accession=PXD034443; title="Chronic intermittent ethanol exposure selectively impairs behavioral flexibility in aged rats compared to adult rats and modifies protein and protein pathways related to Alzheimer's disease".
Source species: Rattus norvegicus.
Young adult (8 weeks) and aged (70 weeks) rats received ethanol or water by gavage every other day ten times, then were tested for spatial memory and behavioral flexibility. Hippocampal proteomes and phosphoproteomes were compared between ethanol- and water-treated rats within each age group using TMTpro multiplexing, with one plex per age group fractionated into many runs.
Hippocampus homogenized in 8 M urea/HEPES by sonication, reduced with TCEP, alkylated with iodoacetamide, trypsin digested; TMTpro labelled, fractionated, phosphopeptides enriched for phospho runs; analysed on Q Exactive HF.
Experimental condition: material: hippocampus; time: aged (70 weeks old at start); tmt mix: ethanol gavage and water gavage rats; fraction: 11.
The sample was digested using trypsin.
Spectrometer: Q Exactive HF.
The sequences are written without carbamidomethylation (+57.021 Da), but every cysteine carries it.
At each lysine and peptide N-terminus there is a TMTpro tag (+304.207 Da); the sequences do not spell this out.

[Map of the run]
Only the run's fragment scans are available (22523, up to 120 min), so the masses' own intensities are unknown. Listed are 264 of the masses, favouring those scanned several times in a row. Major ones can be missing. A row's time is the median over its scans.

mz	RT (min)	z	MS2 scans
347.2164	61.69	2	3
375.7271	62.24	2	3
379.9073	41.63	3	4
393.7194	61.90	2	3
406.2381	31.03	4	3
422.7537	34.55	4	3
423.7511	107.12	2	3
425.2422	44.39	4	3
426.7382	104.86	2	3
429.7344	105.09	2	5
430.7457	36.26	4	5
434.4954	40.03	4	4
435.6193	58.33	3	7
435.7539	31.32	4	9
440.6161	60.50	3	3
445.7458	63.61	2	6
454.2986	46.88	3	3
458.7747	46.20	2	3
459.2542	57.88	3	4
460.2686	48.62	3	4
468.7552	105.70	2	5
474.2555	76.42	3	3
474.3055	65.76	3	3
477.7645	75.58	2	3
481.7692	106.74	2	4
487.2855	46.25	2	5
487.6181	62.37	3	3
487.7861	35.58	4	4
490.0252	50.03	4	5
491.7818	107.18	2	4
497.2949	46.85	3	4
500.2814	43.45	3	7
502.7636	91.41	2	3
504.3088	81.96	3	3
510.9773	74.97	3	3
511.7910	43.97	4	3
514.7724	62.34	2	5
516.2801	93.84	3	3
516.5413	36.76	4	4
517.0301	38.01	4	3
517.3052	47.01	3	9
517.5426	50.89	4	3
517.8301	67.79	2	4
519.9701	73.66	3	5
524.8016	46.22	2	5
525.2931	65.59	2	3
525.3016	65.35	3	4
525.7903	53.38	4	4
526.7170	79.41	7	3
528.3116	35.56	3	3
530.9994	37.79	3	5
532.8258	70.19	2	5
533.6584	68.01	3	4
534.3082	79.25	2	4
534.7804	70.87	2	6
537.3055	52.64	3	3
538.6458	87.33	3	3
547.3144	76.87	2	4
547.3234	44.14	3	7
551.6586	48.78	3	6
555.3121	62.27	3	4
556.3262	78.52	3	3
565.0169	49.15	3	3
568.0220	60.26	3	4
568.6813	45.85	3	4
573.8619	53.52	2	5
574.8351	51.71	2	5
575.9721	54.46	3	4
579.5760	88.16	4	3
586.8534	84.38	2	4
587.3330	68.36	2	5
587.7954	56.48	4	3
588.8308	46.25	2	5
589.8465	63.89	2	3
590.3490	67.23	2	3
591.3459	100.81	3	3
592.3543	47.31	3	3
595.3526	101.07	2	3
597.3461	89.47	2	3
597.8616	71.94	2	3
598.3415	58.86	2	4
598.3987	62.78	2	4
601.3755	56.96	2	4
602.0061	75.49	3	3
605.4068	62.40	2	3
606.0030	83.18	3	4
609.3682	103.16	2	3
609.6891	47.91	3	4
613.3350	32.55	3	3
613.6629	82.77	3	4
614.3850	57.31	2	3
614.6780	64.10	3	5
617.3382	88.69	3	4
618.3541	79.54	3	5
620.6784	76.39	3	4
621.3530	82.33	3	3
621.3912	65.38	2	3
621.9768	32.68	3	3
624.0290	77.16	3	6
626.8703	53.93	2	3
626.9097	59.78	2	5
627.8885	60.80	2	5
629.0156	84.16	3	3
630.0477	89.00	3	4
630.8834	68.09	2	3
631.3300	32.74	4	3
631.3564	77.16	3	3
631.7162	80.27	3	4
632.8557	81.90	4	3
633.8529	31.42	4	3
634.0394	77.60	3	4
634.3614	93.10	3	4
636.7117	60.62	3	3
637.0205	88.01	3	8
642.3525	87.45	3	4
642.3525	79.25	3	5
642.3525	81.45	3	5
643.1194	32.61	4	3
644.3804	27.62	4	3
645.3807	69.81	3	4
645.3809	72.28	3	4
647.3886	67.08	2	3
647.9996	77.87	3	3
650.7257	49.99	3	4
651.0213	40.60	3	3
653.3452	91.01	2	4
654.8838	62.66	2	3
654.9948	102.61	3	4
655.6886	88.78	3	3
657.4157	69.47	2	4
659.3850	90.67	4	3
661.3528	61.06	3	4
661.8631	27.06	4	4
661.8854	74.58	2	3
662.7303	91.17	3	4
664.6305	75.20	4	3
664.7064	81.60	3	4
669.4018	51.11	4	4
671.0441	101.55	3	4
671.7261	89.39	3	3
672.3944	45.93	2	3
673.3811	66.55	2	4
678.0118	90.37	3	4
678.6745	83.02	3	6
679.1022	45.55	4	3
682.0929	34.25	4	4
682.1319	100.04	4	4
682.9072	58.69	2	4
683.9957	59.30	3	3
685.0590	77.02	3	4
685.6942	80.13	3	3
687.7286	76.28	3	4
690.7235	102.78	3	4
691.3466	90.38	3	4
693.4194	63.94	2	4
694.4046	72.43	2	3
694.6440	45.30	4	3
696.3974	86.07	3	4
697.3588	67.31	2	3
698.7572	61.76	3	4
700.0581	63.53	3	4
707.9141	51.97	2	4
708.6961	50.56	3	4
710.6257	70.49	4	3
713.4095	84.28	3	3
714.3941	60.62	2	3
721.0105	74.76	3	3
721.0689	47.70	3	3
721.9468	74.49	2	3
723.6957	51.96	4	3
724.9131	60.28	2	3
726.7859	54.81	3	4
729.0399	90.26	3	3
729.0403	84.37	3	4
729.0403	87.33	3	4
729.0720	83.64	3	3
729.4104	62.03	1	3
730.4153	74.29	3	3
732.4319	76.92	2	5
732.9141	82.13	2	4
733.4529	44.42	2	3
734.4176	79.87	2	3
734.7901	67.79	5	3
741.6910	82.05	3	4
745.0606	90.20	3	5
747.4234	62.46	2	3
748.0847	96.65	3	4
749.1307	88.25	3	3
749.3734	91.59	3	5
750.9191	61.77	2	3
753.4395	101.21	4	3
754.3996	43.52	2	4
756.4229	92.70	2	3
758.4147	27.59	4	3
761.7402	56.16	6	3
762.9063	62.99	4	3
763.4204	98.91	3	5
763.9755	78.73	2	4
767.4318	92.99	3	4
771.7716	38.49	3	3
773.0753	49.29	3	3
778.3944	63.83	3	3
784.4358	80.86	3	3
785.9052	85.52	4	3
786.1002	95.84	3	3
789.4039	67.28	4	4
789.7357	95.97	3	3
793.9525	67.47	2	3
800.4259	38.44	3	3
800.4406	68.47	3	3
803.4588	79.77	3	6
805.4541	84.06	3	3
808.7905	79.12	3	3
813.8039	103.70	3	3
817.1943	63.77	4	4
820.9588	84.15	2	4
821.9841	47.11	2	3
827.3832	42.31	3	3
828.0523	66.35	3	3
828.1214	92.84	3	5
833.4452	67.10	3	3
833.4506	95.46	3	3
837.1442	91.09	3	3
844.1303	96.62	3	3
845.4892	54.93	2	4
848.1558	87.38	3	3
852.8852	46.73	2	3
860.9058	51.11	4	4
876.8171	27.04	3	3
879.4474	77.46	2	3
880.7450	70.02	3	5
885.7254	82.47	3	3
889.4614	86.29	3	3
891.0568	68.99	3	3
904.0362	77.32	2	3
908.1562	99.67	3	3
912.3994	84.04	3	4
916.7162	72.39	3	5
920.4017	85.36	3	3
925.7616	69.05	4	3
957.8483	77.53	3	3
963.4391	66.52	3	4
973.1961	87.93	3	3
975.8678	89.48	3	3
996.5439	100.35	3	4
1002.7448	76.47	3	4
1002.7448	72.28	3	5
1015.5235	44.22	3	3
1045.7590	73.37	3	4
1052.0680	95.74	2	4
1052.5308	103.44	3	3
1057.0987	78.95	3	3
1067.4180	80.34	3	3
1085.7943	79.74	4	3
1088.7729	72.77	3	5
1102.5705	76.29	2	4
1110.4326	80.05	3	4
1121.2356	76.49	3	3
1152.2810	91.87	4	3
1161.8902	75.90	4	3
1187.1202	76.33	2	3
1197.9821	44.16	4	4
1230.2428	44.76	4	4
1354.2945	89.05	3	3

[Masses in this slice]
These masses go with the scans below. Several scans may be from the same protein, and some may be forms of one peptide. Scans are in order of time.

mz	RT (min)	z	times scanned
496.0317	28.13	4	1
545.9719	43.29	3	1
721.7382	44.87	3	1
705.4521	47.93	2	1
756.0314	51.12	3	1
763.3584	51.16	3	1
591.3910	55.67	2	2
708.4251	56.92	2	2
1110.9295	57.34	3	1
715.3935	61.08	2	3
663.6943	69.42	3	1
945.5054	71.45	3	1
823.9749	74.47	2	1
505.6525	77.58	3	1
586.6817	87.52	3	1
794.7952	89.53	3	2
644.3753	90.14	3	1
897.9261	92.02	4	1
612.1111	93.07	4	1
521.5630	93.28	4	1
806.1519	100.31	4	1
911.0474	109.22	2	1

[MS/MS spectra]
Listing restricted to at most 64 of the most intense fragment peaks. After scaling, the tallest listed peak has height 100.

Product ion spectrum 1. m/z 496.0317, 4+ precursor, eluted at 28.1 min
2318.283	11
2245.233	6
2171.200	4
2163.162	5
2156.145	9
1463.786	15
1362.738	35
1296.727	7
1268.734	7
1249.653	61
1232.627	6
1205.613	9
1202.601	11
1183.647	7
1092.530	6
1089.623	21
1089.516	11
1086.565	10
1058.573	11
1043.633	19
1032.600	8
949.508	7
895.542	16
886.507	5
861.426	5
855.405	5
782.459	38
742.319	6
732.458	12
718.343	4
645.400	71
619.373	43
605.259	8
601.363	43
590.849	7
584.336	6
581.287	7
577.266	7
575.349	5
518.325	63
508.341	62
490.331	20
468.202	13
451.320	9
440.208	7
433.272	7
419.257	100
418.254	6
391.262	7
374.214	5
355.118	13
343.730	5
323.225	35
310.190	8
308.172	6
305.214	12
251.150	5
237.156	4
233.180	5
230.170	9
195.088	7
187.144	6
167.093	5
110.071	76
Top hit: NVTLCGHLHHGK
Certainty: 99%
Could also be: none in contention
Source protein: 116 kDa U5 small nuclear ribonucleoprotein component (Eftud2, F1LM66)
Fragment annotation:
- imm H, 110.071
- internal-GH-28, 167.093
- internal-GH, 195.088
- internal-HL, 251.150
- intact tag, 305.214
- internal-GHL, 308.172
- internal-CGH, 355.118
- a1, 391.262
- b1, 419.257
- y1, 451.320
- internal-LCGH, 468.202
- a2, 490.331
- y2, 508.341
- b2, 518.325
- b3-18, 601.363
- b3, 619.373
- y3, 645.400
- b4, 732.458
- y4, 782.459
- y5, 895.542
- b6, 949.508
- y6, 1032.600
- a7, 1058.573
- b7, 1086.565
- y7, 1089.623
- y8-17, 1232.627
- y8, 1249.653
- y9, 1362.738
- y10, 1463.786

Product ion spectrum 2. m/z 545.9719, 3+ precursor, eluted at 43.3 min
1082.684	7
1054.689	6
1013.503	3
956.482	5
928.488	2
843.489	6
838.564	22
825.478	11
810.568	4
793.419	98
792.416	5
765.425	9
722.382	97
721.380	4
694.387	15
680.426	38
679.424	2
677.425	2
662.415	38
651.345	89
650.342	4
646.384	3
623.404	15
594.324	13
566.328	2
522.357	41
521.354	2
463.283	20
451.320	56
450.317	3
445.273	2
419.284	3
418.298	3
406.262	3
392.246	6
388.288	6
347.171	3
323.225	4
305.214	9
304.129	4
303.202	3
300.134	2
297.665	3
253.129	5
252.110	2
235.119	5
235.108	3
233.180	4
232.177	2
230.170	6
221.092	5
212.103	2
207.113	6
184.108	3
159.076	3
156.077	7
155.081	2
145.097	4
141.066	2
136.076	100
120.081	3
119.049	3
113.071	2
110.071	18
Top hit: SAMGAAYGTAK
Certainty: 99%
Could also be: none in contention
Source protein: V-type proton ATPase 16 kDa proteolipid subunit c (Atp6v0c, P63081)
Fragment annotation:
- imm Y, 136.076
- internal-GT-18, 141.066
- internal-GT, 159.076
- internal-AY-28, 207.113
- internal-YG, 221.092
- internal-AY, 235.108
- y3-18^2, 303.202
- intact tag, 305.214
- b1, 392.246
- b2-18, 445.273
- y1, 451.320
- b2, 463.283
- y2, 522.357
- a3, 566.328
- b3, 594.324
- y3, 623.404
- b4, 651.345
- y4-18, 662.415
- y4, 680.426
- a5, 694.387
- b5, 722.382
- a6, 765.425
- b6, 793.419
- y5-18, 825.478
- y5, 843.489
- a7, 928.488
- b7, 956.482
- b8, 1013.503

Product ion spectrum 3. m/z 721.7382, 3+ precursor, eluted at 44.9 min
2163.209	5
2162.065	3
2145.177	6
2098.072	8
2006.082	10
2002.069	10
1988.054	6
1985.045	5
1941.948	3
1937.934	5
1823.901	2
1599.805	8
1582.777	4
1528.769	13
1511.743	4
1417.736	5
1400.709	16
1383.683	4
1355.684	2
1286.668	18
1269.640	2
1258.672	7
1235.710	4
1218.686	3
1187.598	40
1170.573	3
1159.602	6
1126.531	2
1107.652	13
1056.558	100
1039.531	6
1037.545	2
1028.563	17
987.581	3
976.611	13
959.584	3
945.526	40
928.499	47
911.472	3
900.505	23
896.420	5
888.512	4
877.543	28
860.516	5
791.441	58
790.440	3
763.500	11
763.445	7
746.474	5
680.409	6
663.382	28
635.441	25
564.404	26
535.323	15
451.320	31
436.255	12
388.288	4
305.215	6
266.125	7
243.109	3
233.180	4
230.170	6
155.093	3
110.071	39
Top hit: MVQQHQMVNQALK
Certainty: 99%
Could also be: none in contention
Source protein: BolA family member 3 (Bola3, A0ABK0LLV6)
Fragment annotation:
- imm H, 110.071
- internal-NQ, 243.109
- internal-QH, 266.125
- intact tag, 305.215
- b1, 436.255
- y1, 451.320
- b2, 535.323
- y2, 564.404
- y3, 635.441
- b3, 663.382
- y4-17, 746.474
- a4, 763.445
- y4, 763.500
- b4, 791.441
- y5-17, 860.516
- y5, 877.543
- a5, 900.505
- b5-17, 911.472
- b5, 928.499
- y6-17, 959.584
- y6, 976.611
- a6, 1028.563
- b6-17, 1039.531
- b6, 1056.558
- y7, 1107.652
- a7, 1159.602
- b7-17, 1170.573
- b7, 1187.598
- y8-17, 1218.686
- y8, 1235.710
- a8, 1258.672
- b8-17, 1269.640
- b8, 1286.668
- b9-17, 1383.683
- b9, 1400.709
- b10-17, 1511.743
- b10, 1528.769
- b11-17, 1582.777
- b11, 1599.805
- precursor, 2163.209

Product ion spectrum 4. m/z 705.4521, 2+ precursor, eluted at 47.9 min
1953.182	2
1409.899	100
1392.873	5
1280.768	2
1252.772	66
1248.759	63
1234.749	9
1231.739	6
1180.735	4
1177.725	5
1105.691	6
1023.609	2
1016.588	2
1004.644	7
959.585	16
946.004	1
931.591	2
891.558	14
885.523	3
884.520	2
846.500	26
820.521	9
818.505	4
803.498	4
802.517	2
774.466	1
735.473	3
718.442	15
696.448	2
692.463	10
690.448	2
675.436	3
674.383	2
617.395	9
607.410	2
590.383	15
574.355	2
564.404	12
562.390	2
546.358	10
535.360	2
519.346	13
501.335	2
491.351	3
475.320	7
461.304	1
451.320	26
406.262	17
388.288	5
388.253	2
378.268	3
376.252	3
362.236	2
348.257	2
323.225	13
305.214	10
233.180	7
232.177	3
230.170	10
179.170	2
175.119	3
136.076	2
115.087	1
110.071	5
Top hit: TIAQQIK
Certainty: 99%
Could also be: none in contention
Source protein: E3 ubiquitin-protein ligase (Ubr2, D5MTH0)
Fragment annotation:
- intact tag, 305.214
- a1, 378.268
- b1, 406.262
- y1, 451.320
- a2, 491.351
- b2-18, 501.335
- b2, 519.346
- a3, 562.390
- y2, 564.404
- b3, 590.383
- y3-17, 675.436
- a4, 690.448
- y3, 692.463
- precursor-18^2, 696.448
- b4, 718.442
- y4-17, 803.498
- a5, 818.505
- y4, 820.521
- b5, 846.500
- y5, 891.558
- a6, 931.591
- b6, 959.585
- y6, 1004.644
- precursor, 1409.899

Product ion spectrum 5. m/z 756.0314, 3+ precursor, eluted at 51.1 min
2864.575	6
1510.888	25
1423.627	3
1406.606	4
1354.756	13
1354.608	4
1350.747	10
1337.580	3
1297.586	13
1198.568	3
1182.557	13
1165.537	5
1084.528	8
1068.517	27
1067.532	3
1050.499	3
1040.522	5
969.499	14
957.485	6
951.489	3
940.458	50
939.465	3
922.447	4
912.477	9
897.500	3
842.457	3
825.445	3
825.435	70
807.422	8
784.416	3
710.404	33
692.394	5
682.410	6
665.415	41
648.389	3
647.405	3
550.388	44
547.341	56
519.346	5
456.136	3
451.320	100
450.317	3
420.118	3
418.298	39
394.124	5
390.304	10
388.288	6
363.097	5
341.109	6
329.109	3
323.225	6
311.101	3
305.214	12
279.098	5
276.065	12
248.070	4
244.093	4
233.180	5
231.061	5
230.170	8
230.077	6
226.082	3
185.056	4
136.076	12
Top hit: IEYDDQNDGSCDVK
Certainty: 99%
Could also be: none in contention
Source protein: Filamin B (Flnb, A0A0G2JXT8)
Fragment annotation:
- imm Y, 136.076
- internal-ND, 230.077
- internal-DD, 231.061
- internal-DQ, 244.093
- internal-SC, 248.070
- internal-CD, 276.065
- internal-YD, 279.098
- intact tag, 305.214
- internal-SCD, 363.097
- a1, 390.304
- internal-YDD, 394.124
- b1, 418.298
- internal-DGSC, 420.118
- y1, 451.320
- a2, 519.346
- b2, 547.341
- y2, 550.388
- y3-18, 647.405
- y3-17, 648.389
- y3, 665.415
- a3, 682.410
- b3-18, 692.394
- b3, 710.404
- b4-18, 807.422
- b4, 825.435
- y4, 825.445
- y5, 912.477
- b5-18, 922.447
- b5, 940.458
- y6-18, 951.489
- y6, 969.499
- a6, 1040.522
- b6-18, 1050.499
- b6, 1068.517
- y7, 1084.528
- b7-17, 1165.537
- b7, 1182.557
- y8, 1198.568
- b8, 1297.586
- b9-17, 1337.580
- b9, 1354.608
- b10-18, 1423.627

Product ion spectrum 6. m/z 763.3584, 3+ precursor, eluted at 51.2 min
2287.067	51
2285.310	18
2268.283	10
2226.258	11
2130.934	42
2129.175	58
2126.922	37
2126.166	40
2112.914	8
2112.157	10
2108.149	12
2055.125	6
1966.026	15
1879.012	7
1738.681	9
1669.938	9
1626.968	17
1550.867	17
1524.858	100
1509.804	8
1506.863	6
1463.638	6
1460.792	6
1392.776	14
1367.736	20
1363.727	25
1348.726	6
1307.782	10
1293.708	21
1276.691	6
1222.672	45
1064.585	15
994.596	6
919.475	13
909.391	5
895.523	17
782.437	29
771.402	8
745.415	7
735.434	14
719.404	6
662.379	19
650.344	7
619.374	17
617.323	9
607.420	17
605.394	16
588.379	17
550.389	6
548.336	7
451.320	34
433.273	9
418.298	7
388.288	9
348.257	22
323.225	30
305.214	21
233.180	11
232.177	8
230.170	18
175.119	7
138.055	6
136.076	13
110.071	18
Top hit: IEYDDQNDGSCDVK and a sodium ion in place of a proton (+21.982 Da), position not fixed by the fragments
Certainty: 35%
Could also be: another sequence or form, 65%
Source protein: Filamin B (Flnb, A0A0G2JXT8), if the peptide is right
Fragment annotation:
- imm Y, 136.076
- intact tag, 305.214
- b1, 418.298
- y1, 451.320
- y2, 550.389
- b12, 1738.681

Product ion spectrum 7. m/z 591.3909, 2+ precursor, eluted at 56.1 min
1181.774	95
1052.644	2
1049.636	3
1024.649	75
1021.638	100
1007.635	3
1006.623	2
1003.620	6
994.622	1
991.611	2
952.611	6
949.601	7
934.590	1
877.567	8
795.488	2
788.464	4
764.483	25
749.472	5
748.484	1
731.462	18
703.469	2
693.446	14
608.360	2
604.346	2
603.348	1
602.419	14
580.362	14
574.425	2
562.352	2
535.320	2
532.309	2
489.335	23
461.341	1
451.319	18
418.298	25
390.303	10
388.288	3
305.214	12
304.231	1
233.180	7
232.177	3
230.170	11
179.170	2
Top hit: no peptide assigned

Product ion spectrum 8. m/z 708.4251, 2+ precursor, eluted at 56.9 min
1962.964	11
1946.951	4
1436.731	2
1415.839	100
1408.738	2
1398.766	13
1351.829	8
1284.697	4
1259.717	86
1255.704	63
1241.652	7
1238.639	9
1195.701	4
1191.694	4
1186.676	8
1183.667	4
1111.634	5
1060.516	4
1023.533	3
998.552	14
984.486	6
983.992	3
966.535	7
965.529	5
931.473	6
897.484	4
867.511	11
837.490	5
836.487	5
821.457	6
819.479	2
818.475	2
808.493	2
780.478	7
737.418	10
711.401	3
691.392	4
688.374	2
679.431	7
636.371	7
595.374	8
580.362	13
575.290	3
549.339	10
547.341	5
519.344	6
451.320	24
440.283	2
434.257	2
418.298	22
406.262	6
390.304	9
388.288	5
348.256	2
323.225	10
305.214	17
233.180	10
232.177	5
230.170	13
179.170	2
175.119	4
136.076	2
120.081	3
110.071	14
Top hit: LMSTVEK
Certainty: 99%
Could also be: none in contention
Source protein: Aftiphilin (Aftph, A0A8I5ZX25)
Fragment annotation:
- intact tag, 305.214
- a1, 390.304
- b1, 418.298
- y5^2, 434.257
- y1, 451.320
- b2, 549.339
- y2, 580.362
- b3, 636.371
- y3, 679.431
- b4, 737.418
- y4, 780.478
- a5, 808.493
- b5-18, 818.475
- b5, 836.487
- y5, 867.511
- b6, 965.529
- y6, 998.552
- precursor, 1415.839

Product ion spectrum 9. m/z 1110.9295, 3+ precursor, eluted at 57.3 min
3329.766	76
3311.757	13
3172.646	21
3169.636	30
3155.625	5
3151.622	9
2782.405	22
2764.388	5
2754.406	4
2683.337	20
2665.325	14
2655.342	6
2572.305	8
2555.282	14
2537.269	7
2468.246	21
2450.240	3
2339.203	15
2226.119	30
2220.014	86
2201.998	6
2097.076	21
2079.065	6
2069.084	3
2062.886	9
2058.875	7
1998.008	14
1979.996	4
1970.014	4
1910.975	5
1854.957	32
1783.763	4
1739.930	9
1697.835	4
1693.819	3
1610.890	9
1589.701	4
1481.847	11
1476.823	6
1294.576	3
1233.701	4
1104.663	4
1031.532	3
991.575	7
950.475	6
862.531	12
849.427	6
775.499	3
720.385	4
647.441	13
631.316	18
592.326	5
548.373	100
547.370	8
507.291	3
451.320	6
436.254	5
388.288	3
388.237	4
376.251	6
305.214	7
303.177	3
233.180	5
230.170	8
Top hit: ASEQETVKEEDGSVELESQVPK
Certainty: 99%
Could also be: none in contention
Source protein: Uncharacterized protein RGD1308601_predicted (Ark2n, A6KMV4)
Fragment annotation:
- intact tag, 305.214
- b1, 376.251
- y1, 451.320
- y2, 548.373
- b3, 592.326
- y3, 647.441
- b4, 720.385
- y4, 775.499
- b5, 849.427
- y5, 862.531
- b6, 950.475
- y6, 991.575
- b7-18, 1031.532
- y7, 1104.663
- y8, 1233.701
- y11, 1476.823
- b8, 1481.847
- b9, 1610.890
- b10, 1739.930
- b11, 1854.957

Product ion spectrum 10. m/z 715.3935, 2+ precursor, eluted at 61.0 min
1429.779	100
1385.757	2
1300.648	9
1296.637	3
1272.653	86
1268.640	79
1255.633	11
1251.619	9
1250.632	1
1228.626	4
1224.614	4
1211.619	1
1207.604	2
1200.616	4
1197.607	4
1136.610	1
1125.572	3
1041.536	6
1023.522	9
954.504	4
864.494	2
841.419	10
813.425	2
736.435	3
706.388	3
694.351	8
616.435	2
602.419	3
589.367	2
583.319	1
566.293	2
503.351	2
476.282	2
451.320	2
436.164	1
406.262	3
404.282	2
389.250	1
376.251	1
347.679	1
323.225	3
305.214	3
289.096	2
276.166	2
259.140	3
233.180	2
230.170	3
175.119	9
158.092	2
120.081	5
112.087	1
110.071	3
Top hit: TCQFLSITR
Certainty: 99%
Could also be: none in contention
Source protein: Required for meiotic nuclear division 1 homolog (Rmnd1, E9PU34)
Fragment annotation:
- imm R-17, 112.087
- imm F, 120.081
- y1-17, 158.092
- y1, 175.119
- y2-17, 259.140
- y2, 276.166
- intact tag, 305.214
- y3, 389.250
- b1, 406.262
- y4, 476.282
- b2, 566.293
- y5, 589.367
- b3, 694.351
- precursor-18^2, 706.388
- y6, 736.435
- a4, 813.425
- b4, 841.419
- y7, 864.494
- b5, 954.504
- b6-18, 1023.522
- b6, 1041.536
- b7-18, 1136.610
- precursor, 1429.779

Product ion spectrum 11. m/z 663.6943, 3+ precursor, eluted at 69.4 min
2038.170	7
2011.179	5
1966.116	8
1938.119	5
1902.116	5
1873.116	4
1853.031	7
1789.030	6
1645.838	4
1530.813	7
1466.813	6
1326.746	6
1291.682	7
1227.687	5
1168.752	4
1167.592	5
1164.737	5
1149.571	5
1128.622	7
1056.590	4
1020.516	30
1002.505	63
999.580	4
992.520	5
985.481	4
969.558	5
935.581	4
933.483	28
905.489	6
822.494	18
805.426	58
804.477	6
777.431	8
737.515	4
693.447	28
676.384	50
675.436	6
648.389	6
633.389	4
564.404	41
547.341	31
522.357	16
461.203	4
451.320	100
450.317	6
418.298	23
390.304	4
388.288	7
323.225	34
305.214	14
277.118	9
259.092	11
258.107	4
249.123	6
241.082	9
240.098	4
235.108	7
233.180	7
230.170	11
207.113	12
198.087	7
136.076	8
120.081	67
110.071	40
Top hit: IEEEQSFEELK
Certainty: 99%
Could also be: none in contention
Source protein: Vacuolar protein sorting 13 homolog D (Vps13d, A0A8I6GHP9)
Fragment annotation:
- imm F, 120.081
- internal-SF-28, 207.113
- internal-SF, 235.108
- internal-EQ-18, 240.098
- internal-EE-18, 241.082
- internal-FE-28, 249.123
- internal-EQ, 258.107
- internal-EE, 259.092
- internal-FE, 277.118
- intact tag, 305.214
- a1, 390.304
- b1, 418.298
- y1, 451.320
- b2, 547.341
- y2, 564.404
- a3, 648.389
- y3-18, 675.436
- b3, 676.384
- y3, 693.447
- a4, 777.431
- y4-18, 804.477
- b4, 805.426
- y4, 822.494
- a5, 905.489
- b5, 933.483
- y5, 969.558
- a6, 992.520
- b6-18, 1002.505
- b6, 1020.516
- y6, 1056.590
- b7-18, 1149.571
- b7, 1167.592

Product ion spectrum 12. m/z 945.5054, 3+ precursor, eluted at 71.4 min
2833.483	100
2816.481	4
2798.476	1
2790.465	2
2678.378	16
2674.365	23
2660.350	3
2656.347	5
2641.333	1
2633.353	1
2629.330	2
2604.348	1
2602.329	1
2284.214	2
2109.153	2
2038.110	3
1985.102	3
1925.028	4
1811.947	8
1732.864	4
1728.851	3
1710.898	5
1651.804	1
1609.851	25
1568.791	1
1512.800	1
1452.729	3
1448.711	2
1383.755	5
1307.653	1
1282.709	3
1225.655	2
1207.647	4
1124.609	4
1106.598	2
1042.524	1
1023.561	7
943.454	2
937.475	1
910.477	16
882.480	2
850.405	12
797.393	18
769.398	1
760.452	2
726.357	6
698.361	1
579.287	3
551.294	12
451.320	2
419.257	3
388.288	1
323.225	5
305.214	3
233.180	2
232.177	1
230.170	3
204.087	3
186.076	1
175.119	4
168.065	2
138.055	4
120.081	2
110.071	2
Top hit: NCFALLTTPETKPSDTQFR
Certainty: 99%
Could also be: none in contention
Source protein: Vacuolar protein sorting 13 homolog D (Vps13d, A0A8I6GHP9)
Fragment annotation:
- imm F, 120.081
- y1, 175.119
- intact tag, 305.214
- b1, 419.257
- y4, 551.294
- b2, 579.287
- a3, 698.361
- b3, 726.357
- internal-PETK, 760.452
- a4, 769.398
- b4, 797.393
- y7, 850.405
- a5, 882.480
- b5, 910.477
- b6, 1023.561
- b7-18, 1106.598
- b7, 1124.609
- b8-18, 1207.647
- b8, 1225.655
- y8, 1282.709
- y9, 1383.755
- y10, 1512.800
- y11, 1609.851
- y12, 1710.898
- y13, 1811.947
- y14, 1925.028
- b12, 1985.102
- y15, 2038.110
- y16, 2109.153
- b15, 2284.214

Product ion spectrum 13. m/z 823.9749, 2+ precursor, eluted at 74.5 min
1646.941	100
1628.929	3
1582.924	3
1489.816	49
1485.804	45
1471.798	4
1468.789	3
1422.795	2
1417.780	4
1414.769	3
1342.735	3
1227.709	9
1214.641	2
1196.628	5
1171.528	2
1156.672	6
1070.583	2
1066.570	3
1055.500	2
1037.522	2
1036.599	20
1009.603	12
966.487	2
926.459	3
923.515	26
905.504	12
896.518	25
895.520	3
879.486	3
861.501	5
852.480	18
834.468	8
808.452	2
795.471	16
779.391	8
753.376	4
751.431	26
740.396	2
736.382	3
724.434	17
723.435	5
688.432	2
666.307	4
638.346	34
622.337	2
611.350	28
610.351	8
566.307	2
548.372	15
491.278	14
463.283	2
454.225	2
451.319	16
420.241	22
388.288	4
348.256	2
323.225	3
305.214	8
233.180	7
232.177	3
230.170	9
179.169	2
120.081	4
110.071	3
Top hit: DAFITAICK
Certainty: 99%
Could also be: none in contention
Source protein: Protein MON2 homolog (Mon2, D3ZCG3)
Fragment annotation:
- imm F, 120.081
- intact tag, 305.214
- b1, 420.241
- y1, 451.319
- a2, 463.283
- b2, 491.278
- a3, 610.351
- y2, 611.350
- b3, 638.346
- a4, 723.435
- y3, 724.434
- b4, 751.431
- y4, 795.471
- b5-18, 834.468
- b5, 852.480
- y5-17, 879.486
- a6, 895.520
- y5, 896.518
- b6-18, 905.504
- b6, 923.515
- y6, 1009.603
- b7, 1036.599
- y7, 1156.672
- b8, 1196.628
- y8, 1227.709
- precursor, 1646.941
Probably co-isolated: DDMIFEDCGSMPSEPK, 3+, precursor 822.72. Ions: y2 548.372, b3 666.307, b4 779.391, y5 861.501, b5 926.459, b6 1055.500

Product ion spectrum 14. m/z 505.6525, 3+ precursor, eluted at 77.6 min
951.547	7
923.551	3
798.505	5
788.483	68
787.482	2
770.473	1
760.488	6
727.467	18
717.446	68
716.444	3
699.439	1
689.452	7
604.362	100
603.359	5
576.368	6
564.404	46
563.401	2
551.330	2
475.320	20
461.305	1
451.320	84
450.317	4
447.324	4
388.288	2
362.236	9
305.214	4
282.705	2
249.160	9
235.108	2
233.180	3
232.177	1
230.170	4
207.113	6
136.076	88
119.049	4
Top hit: GIELAYLK
Certainty: 99%
Could also be: none in contention
Source protein: Deoxyguanosine kinase (Dguok, D3ZDE4)
Fragment annotation:
- imm Y, 136.076
- internal-AY-28, 207.113
- internal-AY, 235.108
- y2^2, 282.705
- intact tag, 305.214
- b1, 362.236
- a2, 447.324
- y1, 451.320
- b2, 475.320
- y2, 564.404
- a3, 576.368
- b3, 604.362
- a4, 689.452
- b4-18, 699.439
- b4, 717.446
- y3, 727.467
- a5, 760.488
- b5-18, 770.473
- b5, 788.483
- y4, 798.505
- a6, 923.551
- b6, 951.547

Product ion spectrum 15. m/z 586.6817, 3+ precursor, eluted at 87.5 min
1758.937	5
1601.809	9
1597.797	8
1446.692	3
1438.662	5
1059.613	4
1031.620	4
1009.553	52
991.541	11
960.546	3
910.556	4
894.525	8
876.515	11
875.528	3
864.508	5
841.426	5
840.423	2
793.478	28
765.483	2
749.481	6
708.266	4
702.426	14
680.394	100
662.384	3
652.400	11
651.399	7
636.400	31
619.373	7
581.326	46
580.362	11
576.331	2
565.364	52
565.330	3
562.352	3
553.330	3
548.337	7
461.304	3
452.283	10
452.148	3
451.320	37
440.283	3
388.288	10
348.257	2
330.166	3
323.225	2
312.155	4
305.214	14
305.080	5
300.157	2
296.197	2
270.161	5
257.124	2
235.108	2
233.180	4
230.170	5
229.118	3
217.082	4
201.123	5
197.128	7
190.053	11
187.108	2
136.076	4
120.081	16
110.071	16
Top hit: FEVLTDLANK
Certainty: 99%
Could also be: none in contention
Source protein: Protein phosphatase 1L (Ppm1l, A6J5N2)
Fragment annotation:
- imm F, 120.081
- internal-EV-28, 201.123
- internal-TD, 217.082
- internal-EV, 229.118
- internal-DLA, 300.157
- intact tag, 305.214
- internal-LTD-18, 312.155
- internal-LTD, 330.166
- y1, 451.320
- b1, 452.283
- y2-17, 548.337
- a2, 553.330
- y2, 565.364
- b2, 581.326
- y3-17, 619.373
- y3, 636.400
- a3, 652.400
- b3-18, 662.384
- b3, 680.394
- y4, 749.481
- a4, 765.483
- b4, 793.478
- y5, 864.508
- b5-18, 876.515
- b5, 894.525
- b6-18, 991.541
- b6, 1009.553

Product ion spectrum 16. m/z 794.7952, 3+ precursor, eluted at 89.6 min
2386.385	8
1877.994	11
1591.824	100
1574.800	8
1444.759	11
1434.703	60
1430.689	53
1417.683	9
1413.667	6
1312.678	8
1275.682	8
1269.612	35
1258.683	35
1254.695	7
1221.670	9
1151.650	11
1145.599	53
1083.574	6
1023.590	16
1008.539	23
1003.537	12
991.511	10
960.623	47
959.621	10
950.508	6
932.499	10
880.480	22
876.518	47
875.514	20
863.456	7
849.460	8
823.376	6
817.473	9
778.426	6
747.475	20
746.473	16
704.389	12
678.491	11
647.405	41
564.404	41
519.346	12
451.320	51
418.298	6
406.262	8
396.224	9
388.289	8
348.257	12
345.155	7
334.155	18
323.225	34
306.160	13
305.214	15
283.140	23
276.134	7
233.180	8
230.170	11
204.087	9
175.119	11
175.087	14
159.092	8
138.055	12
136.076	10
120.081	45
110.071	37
Top hit: TIQVEFQCLPGQIIK
Certainty: 99%
Could also be: none in contention
Source protein: CCN family member 3 (Ccn3, Q9QZQ5)
Fragment annotation:
- imm F, 120.081
- intact tag, 305.214
- b1, 406.262
- y1, 451.320
- b2, 519.346
- y2, 564.404
- b3, 647.405
- b4, 746.473
- b5, 875.514
- y6, 959.621

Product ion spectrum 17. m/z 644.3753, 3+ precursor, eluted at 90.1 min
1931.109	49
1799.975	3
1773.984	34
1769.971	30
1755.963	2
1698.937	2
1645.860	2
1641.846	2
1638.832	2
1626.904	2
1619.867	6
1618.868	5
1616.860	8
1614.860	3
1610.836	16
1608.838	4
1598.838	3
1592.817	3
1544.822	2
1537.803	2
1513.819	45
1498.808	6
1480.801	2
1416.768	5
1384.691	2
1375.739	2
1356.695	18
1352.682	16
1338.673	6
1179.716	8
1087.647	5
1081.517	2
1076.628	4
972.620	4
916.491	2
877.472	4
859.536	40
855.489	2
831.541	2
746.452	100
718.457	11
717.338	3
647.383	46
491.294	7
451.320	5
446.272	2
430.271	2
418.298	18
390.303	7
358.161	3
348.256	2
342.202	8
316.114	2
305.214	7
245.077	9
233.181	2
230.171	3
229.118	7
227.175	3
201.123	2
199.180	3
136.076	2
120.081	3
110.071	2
Top hit: none found

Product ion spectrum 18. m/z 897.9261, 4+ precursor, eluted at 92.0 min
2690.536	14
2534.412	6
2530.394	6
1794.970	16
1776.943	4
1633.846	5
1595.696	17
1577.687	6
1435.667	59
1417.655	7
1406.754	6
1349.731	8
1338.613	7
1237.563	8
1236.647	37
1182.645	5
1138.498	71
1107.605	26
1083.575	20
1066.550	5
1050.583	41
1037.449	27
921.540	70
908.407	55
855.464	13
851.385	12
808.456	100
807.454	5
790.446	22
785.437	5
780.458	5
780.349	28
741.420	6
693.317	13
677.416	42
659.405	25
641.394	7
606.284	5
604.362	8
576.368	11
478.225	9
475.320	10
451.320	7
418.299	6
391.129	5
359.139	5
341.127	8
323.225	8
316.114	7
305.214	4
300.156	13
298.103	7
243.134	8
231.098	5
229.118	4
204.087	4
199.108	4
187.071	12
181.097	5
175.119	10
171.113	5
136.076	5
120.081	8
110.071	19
Top hit: GITTMIEGELGEVETECPTVTEGASSQSSER
Certainty: 98%
Could also be: none in contention
Source protein: Protein MON2 homolog (Mon2, D3ZCG3)
Fragment annotation:
- internal-LG, 171.113
- y1, 175.119
- internal-PT-18, 181.097
- internal-EG, 187.071
- internal-PT, 199.108
- internal-EV, 229.118
- internal-ET, 231.098
- internal-IE, 243.134
- internal-EGE-18, 298.103
- internal-IEG, 300.156
- intact tag, 305.214
- internal-EGE, 316.114
- internal-CPT-18, 341.127
- internal-CPT, 359.139
- internal-TEC, 391.129
- b2, 475.320
- y4, 478.225
- b3, 576.368
- y5, 606.284
- b4-18, 659.405
- b4, 677.416
- y6, 693.317
- y7, 780.349
- a5, 780.458
- b5-18, 790.446
- b5, 808.456
- y8, 851.385
- y9, 908.407
- b6, 921.540
- y10, 1037.449
- b7, 1050.583
- b8, 1107.605
- y11, 1138.498
- b9, 1236.647
- y12, 1237.563
- y13, 1338.613
- b10, 1349.731
- b11, 1406.754
- y14-18, 1417.655
- y14, 1435.667
- y15-18, 1577.687
- y15, 1595.696

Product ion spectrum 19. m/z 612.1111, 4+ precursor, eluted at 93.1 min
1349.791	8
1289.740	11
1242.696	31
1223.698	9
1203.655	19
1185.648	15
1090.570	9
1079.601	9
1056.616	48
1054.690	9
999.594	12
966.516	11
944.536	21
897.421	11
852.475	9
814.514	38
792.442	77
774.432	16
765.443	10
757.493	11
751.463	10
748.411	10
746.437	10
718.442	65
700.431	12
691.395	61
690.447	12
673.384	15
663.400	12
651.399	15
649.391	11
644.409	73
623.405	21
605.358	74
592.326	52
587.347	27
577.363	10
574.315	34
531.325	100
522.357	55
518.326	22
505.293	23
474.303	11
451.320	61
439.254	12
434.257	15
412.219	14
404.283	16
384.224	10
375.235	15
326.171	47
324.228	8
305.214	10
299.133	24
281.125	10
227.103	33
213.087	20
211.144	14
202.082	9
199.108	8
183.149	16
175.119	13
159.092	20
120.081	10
Top hit: VNSLPEVLPILNSNEAK
Certainty: 99%
Could also be: none in contention
Source protein: Integrin subunit alpha 6 (Itga6, A0ABK0LL92)
Fragment annotation:
- intact tag, 305.214
- internal-LPI, 324.228
- internal-PEV, 326.171
- b1, 404.283
- internal-NSLP, 412.219
- internal-LPEV, 439.254
- y1, 451.320
- b2, 518.326
- y2, 522.357
- a3, 577.363
- b3-18, 587.347
- b3, 605.358
- internal-PEVLPI, 649.391
- y3, 651.399
- a4, 690.447
- b4-18, 700.431
- b4, 718.442
- y4-17, 748.411
- y4, 765.443
- y5, 852.475
- b6, 944.536
- y6, 966.516
- y7, 1079.601
- y9, 1289.740
- b10-17, 1349.791

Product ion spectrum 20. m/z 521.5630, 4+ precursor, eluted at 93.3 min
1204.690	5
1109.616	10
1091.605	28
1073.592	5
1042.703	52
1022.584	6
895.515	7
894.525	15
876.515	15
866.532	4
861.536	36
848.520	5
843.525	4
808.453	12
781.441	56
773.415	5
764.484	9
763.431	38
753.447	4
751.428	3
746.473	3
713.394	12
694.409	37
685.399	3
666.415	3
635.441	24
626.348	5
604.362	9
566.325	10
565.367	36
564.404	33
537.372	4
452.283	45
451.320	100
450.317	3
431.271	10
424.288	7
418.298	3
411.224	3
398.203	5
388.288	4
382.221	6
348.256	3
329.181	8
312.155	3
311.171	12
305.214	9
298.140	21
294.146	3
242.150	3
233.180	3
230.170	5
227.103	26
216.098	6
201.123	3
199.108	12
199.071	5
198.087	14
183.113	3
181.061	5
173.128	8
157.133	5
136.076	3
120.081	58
Top hit: FIESIQSIPEALK
Certainty: 99%
Could also be: none in contention
Source protein: Required for meiotic nuclear division 1 homolog (Rmnd1, E9PU34)
Fragment annotation:
- imm F, 120.081
- internal-SI-28, 173.128
- internal-SI-18, 183.113
- internal-QS-18, 198.087
- internal-PE-28, 199.108
- internal-SI, 201.123
- internal-QS, 216.098
- internal-PE, 227.103
- internal-IQ, 242.150
- internal-PEA, 298.140
- intact tag, 305.214
- internal-SIQ-18, 311.171
- internal-SIQ, 329.181
- internal-IPEA, 411.224
- a1, 424.288
- y5^2, 431.271
- y1, 451.320
- b1, 452.283
- a2, 537.372
- y2, 564.404
- b2, 565.367
- y3, 635.441
- a3, 666.415
- b3, 694.409
- y4-18, 746.473
- y11-17^2, 751.428
- a4, 753.447
- b4-18, 763.431
- y4, 764.484
- b4, 781.441
- y5-18, 843.525
- y5, 861.536
- a5, 866.532
- b5-18, 876.515
- b5, 894.525
- b6, 1022.584
- b7-18, 1091.605
- b7, 1109.616
- b8-18, 1204.690

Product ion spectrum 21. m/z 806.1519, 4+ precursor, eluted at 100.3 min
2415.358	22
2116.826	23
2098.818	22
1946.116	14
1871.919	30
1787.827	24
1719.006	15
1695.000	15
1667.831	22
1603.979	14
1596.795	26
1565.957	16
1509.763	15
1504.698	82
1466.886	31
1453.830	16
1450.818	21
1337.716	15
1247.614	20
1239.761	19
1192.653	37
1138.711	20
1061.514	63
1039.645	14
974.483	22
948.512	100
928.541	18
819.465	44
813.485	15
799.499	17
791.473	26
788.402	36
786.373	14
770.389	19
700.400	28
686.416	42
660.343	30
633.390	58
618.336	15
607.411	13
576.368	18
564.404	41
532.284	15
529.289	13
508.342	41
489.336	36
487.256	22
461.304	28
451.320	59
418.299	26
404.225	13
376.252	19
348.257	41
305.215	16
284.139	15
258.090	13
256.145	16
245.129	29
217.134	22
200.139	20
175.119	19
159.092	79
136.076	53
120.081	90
Top hit: ALSGWEPFIEPWPCSVSWQQQAASR
Certainty: 99%
Could also be: none in contention
Source protein: Vacuolar protein sorting 13 homolog D (Vps13d, A0A8I6GHP9)
Fragment annotation:
- imm F, 120.081
- imm W, 159.092
- y1, 175.119
- internal-PF-28, 217.134
- internal-PF, 245.129
- internal-PW-28, 256.145
- internal-PC, 258.090
- internal-PW, 284.139
- intact tag, 305.215
- a1, 348.257
- b1, 376.252
- y4, 404.225
- internal-EPFI, 487.256
- b2, 489.336
- y5, 532.284
- b3, 576.368
- b4, 633.390
- y6, 660.343
- y7-18, 770.389
- y7, 788.402
- a5, 791.473
- b5, 819.465
- b6, 948.512
- y8, 974.483
- y9, 1061.514
- y11, 1247.614
- y13, 1504.698
- y15, 1787.827

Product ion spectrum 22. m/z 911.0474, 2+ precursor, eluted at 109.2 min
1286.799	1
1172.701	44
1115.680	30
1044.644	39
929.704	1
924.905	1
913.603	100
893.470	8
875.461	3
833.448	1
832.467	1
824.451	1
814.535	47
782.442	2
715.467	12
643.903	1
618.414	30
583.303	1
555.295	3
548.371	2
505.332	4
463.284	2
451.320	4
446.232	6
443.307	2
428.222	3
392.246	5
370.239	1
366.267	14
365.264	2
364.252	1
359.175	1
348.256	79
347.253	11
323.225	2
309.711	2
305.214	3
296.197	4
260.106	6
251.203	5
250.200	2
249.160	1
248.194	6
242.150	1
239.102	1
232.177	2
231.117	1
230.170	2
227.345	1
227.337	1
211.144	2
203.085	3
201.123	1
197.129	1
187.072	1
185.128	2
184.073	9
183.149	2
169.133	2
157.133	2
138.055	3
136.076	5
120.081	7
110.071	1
Top hit: SIIPVVMAGIIAIYG
Certainty: 99%
Could also be: none in contention
Source protein: V-type proton ATPase 16 kDa proteolipid subunit c (Atp6v0c, P63081)
Fragment annotation:
- imm Y, 136.076
- internal-IA-28, 157.133
- internal-PV-28, 169.133
- internal-IP-28, 183.149
- internal-IA, 185.128
- internal-PV, 197.129
- internal-MA, 203.085
- internal-IP, 211.144
- internal-VM, 231.117
- y2, 239.102
- internal-AGI, 242.150
- internal-MAG, 260.106
- internal-PVV, 296.197
- intact tag, 305.214
- internal-VMAG, 359.175
- a1, 364.252
- b1, 392.246
- b2, 505.332
- internal-PVVMAG, 555.295
- b3, 618.414
- b4, 715.467
- b5, 814.535
- b6, 913.603
- b7, 1044.644
- b8, 1115.680
- b9, 1172.701

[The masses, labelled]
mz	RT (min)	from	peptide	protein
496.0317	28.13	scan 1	NVTLCGHLHHGK	Eftud2
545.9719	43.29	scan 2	SAMGAAYGTAK	Atp6v0c
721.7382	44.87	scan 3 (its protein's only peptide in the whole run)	MVQQHQMVNQALK	Bola3 (rests on one peptide)
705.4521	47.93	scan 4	TIAQQIK	Ubr2
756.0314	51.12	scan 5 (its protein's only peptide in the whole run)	IEYDDQNDGSCDVK	Flnb (rests on one peptide)
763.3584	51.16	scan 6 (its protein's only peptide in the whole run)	IEYDDQNDGSCDVK and a sodium ion in place of a proton (+21.982 Da), position not fixed by the fragments (only a guess)	Flnb, if the peptide is right (rests on one peptide)
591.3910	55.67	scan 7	unknown	-
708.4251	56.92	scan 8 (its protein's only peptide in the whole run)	LMSTVEK	Aftph (rests on one peptide)
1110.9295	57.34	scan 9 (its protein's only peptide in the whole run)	ASEQETVKEEDGSVELESQVPK	Ark2n (rests on one peptide)
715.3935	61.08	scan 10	TCQFLSITR	Rmnd1
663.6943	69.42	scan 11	IEEEQSFEELK	Vps13d
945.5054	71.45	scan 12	NCFALLTTPETKPSDTQFR	Vps13d
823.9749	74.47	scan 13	DAFITAICK	Mon2
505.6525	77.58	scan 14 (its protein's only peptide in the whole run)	GIELAYLK	Dguok (rests on one peptide)
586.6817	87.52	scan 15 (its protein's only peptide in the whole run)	FEVLTDLANK	Ppm1l (rests on one peptide)
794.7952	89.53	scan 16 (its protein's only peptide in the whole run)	TIQVEFQCLPGQIIK	Ccn3 (rests on one peptide)
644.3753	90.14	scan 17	unknown	-
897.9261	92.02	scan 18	GITTMIEGELGEVETECPTVTEGASSQSSER	Mon2
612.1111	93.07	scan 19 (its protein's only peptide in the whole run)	VNSLPEVLPILNSNEAK	Itga6 (rests on one peptide)
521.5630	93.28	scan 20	FIESIQSIPEALK	Rmnd1
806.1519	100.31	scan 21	ALSGWEPFIEPWPCSVSWQQQAASR	Vps13d
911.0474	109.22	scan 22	SIIPVVMAGIIAIYG	Atp6v0c

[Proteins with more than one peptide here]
- Scans 2 and 22: 2 peptides of V-type proton ATPase 16 kDa proteolipid subunit c (Atp6v0c, P63081). These scans cover residues 26-36 and 55-69 of its 155 residues.
- Scans 10 and 20: 2 peptides of Required for meiotic nuclear division 1 homolog (Rmnd1, E9PU34). These scans cover residues 326-338 and 390-398 of its 450 residues.
- Scans 11, 12 and 21: 3 peptides of Vacuolar protein sorting 13 homolog D (Vps13d, A0A8I6GHP9). These scans cover residues 377-387, 897-915 and 2761-2785 of its 4390 residues.
- Scans 13 and 18: 2 peptides of Protein MON2 homolog (Mon2, D3ZCG3). These scans cover residues 497-527 and 599-607 of its 1715 residues.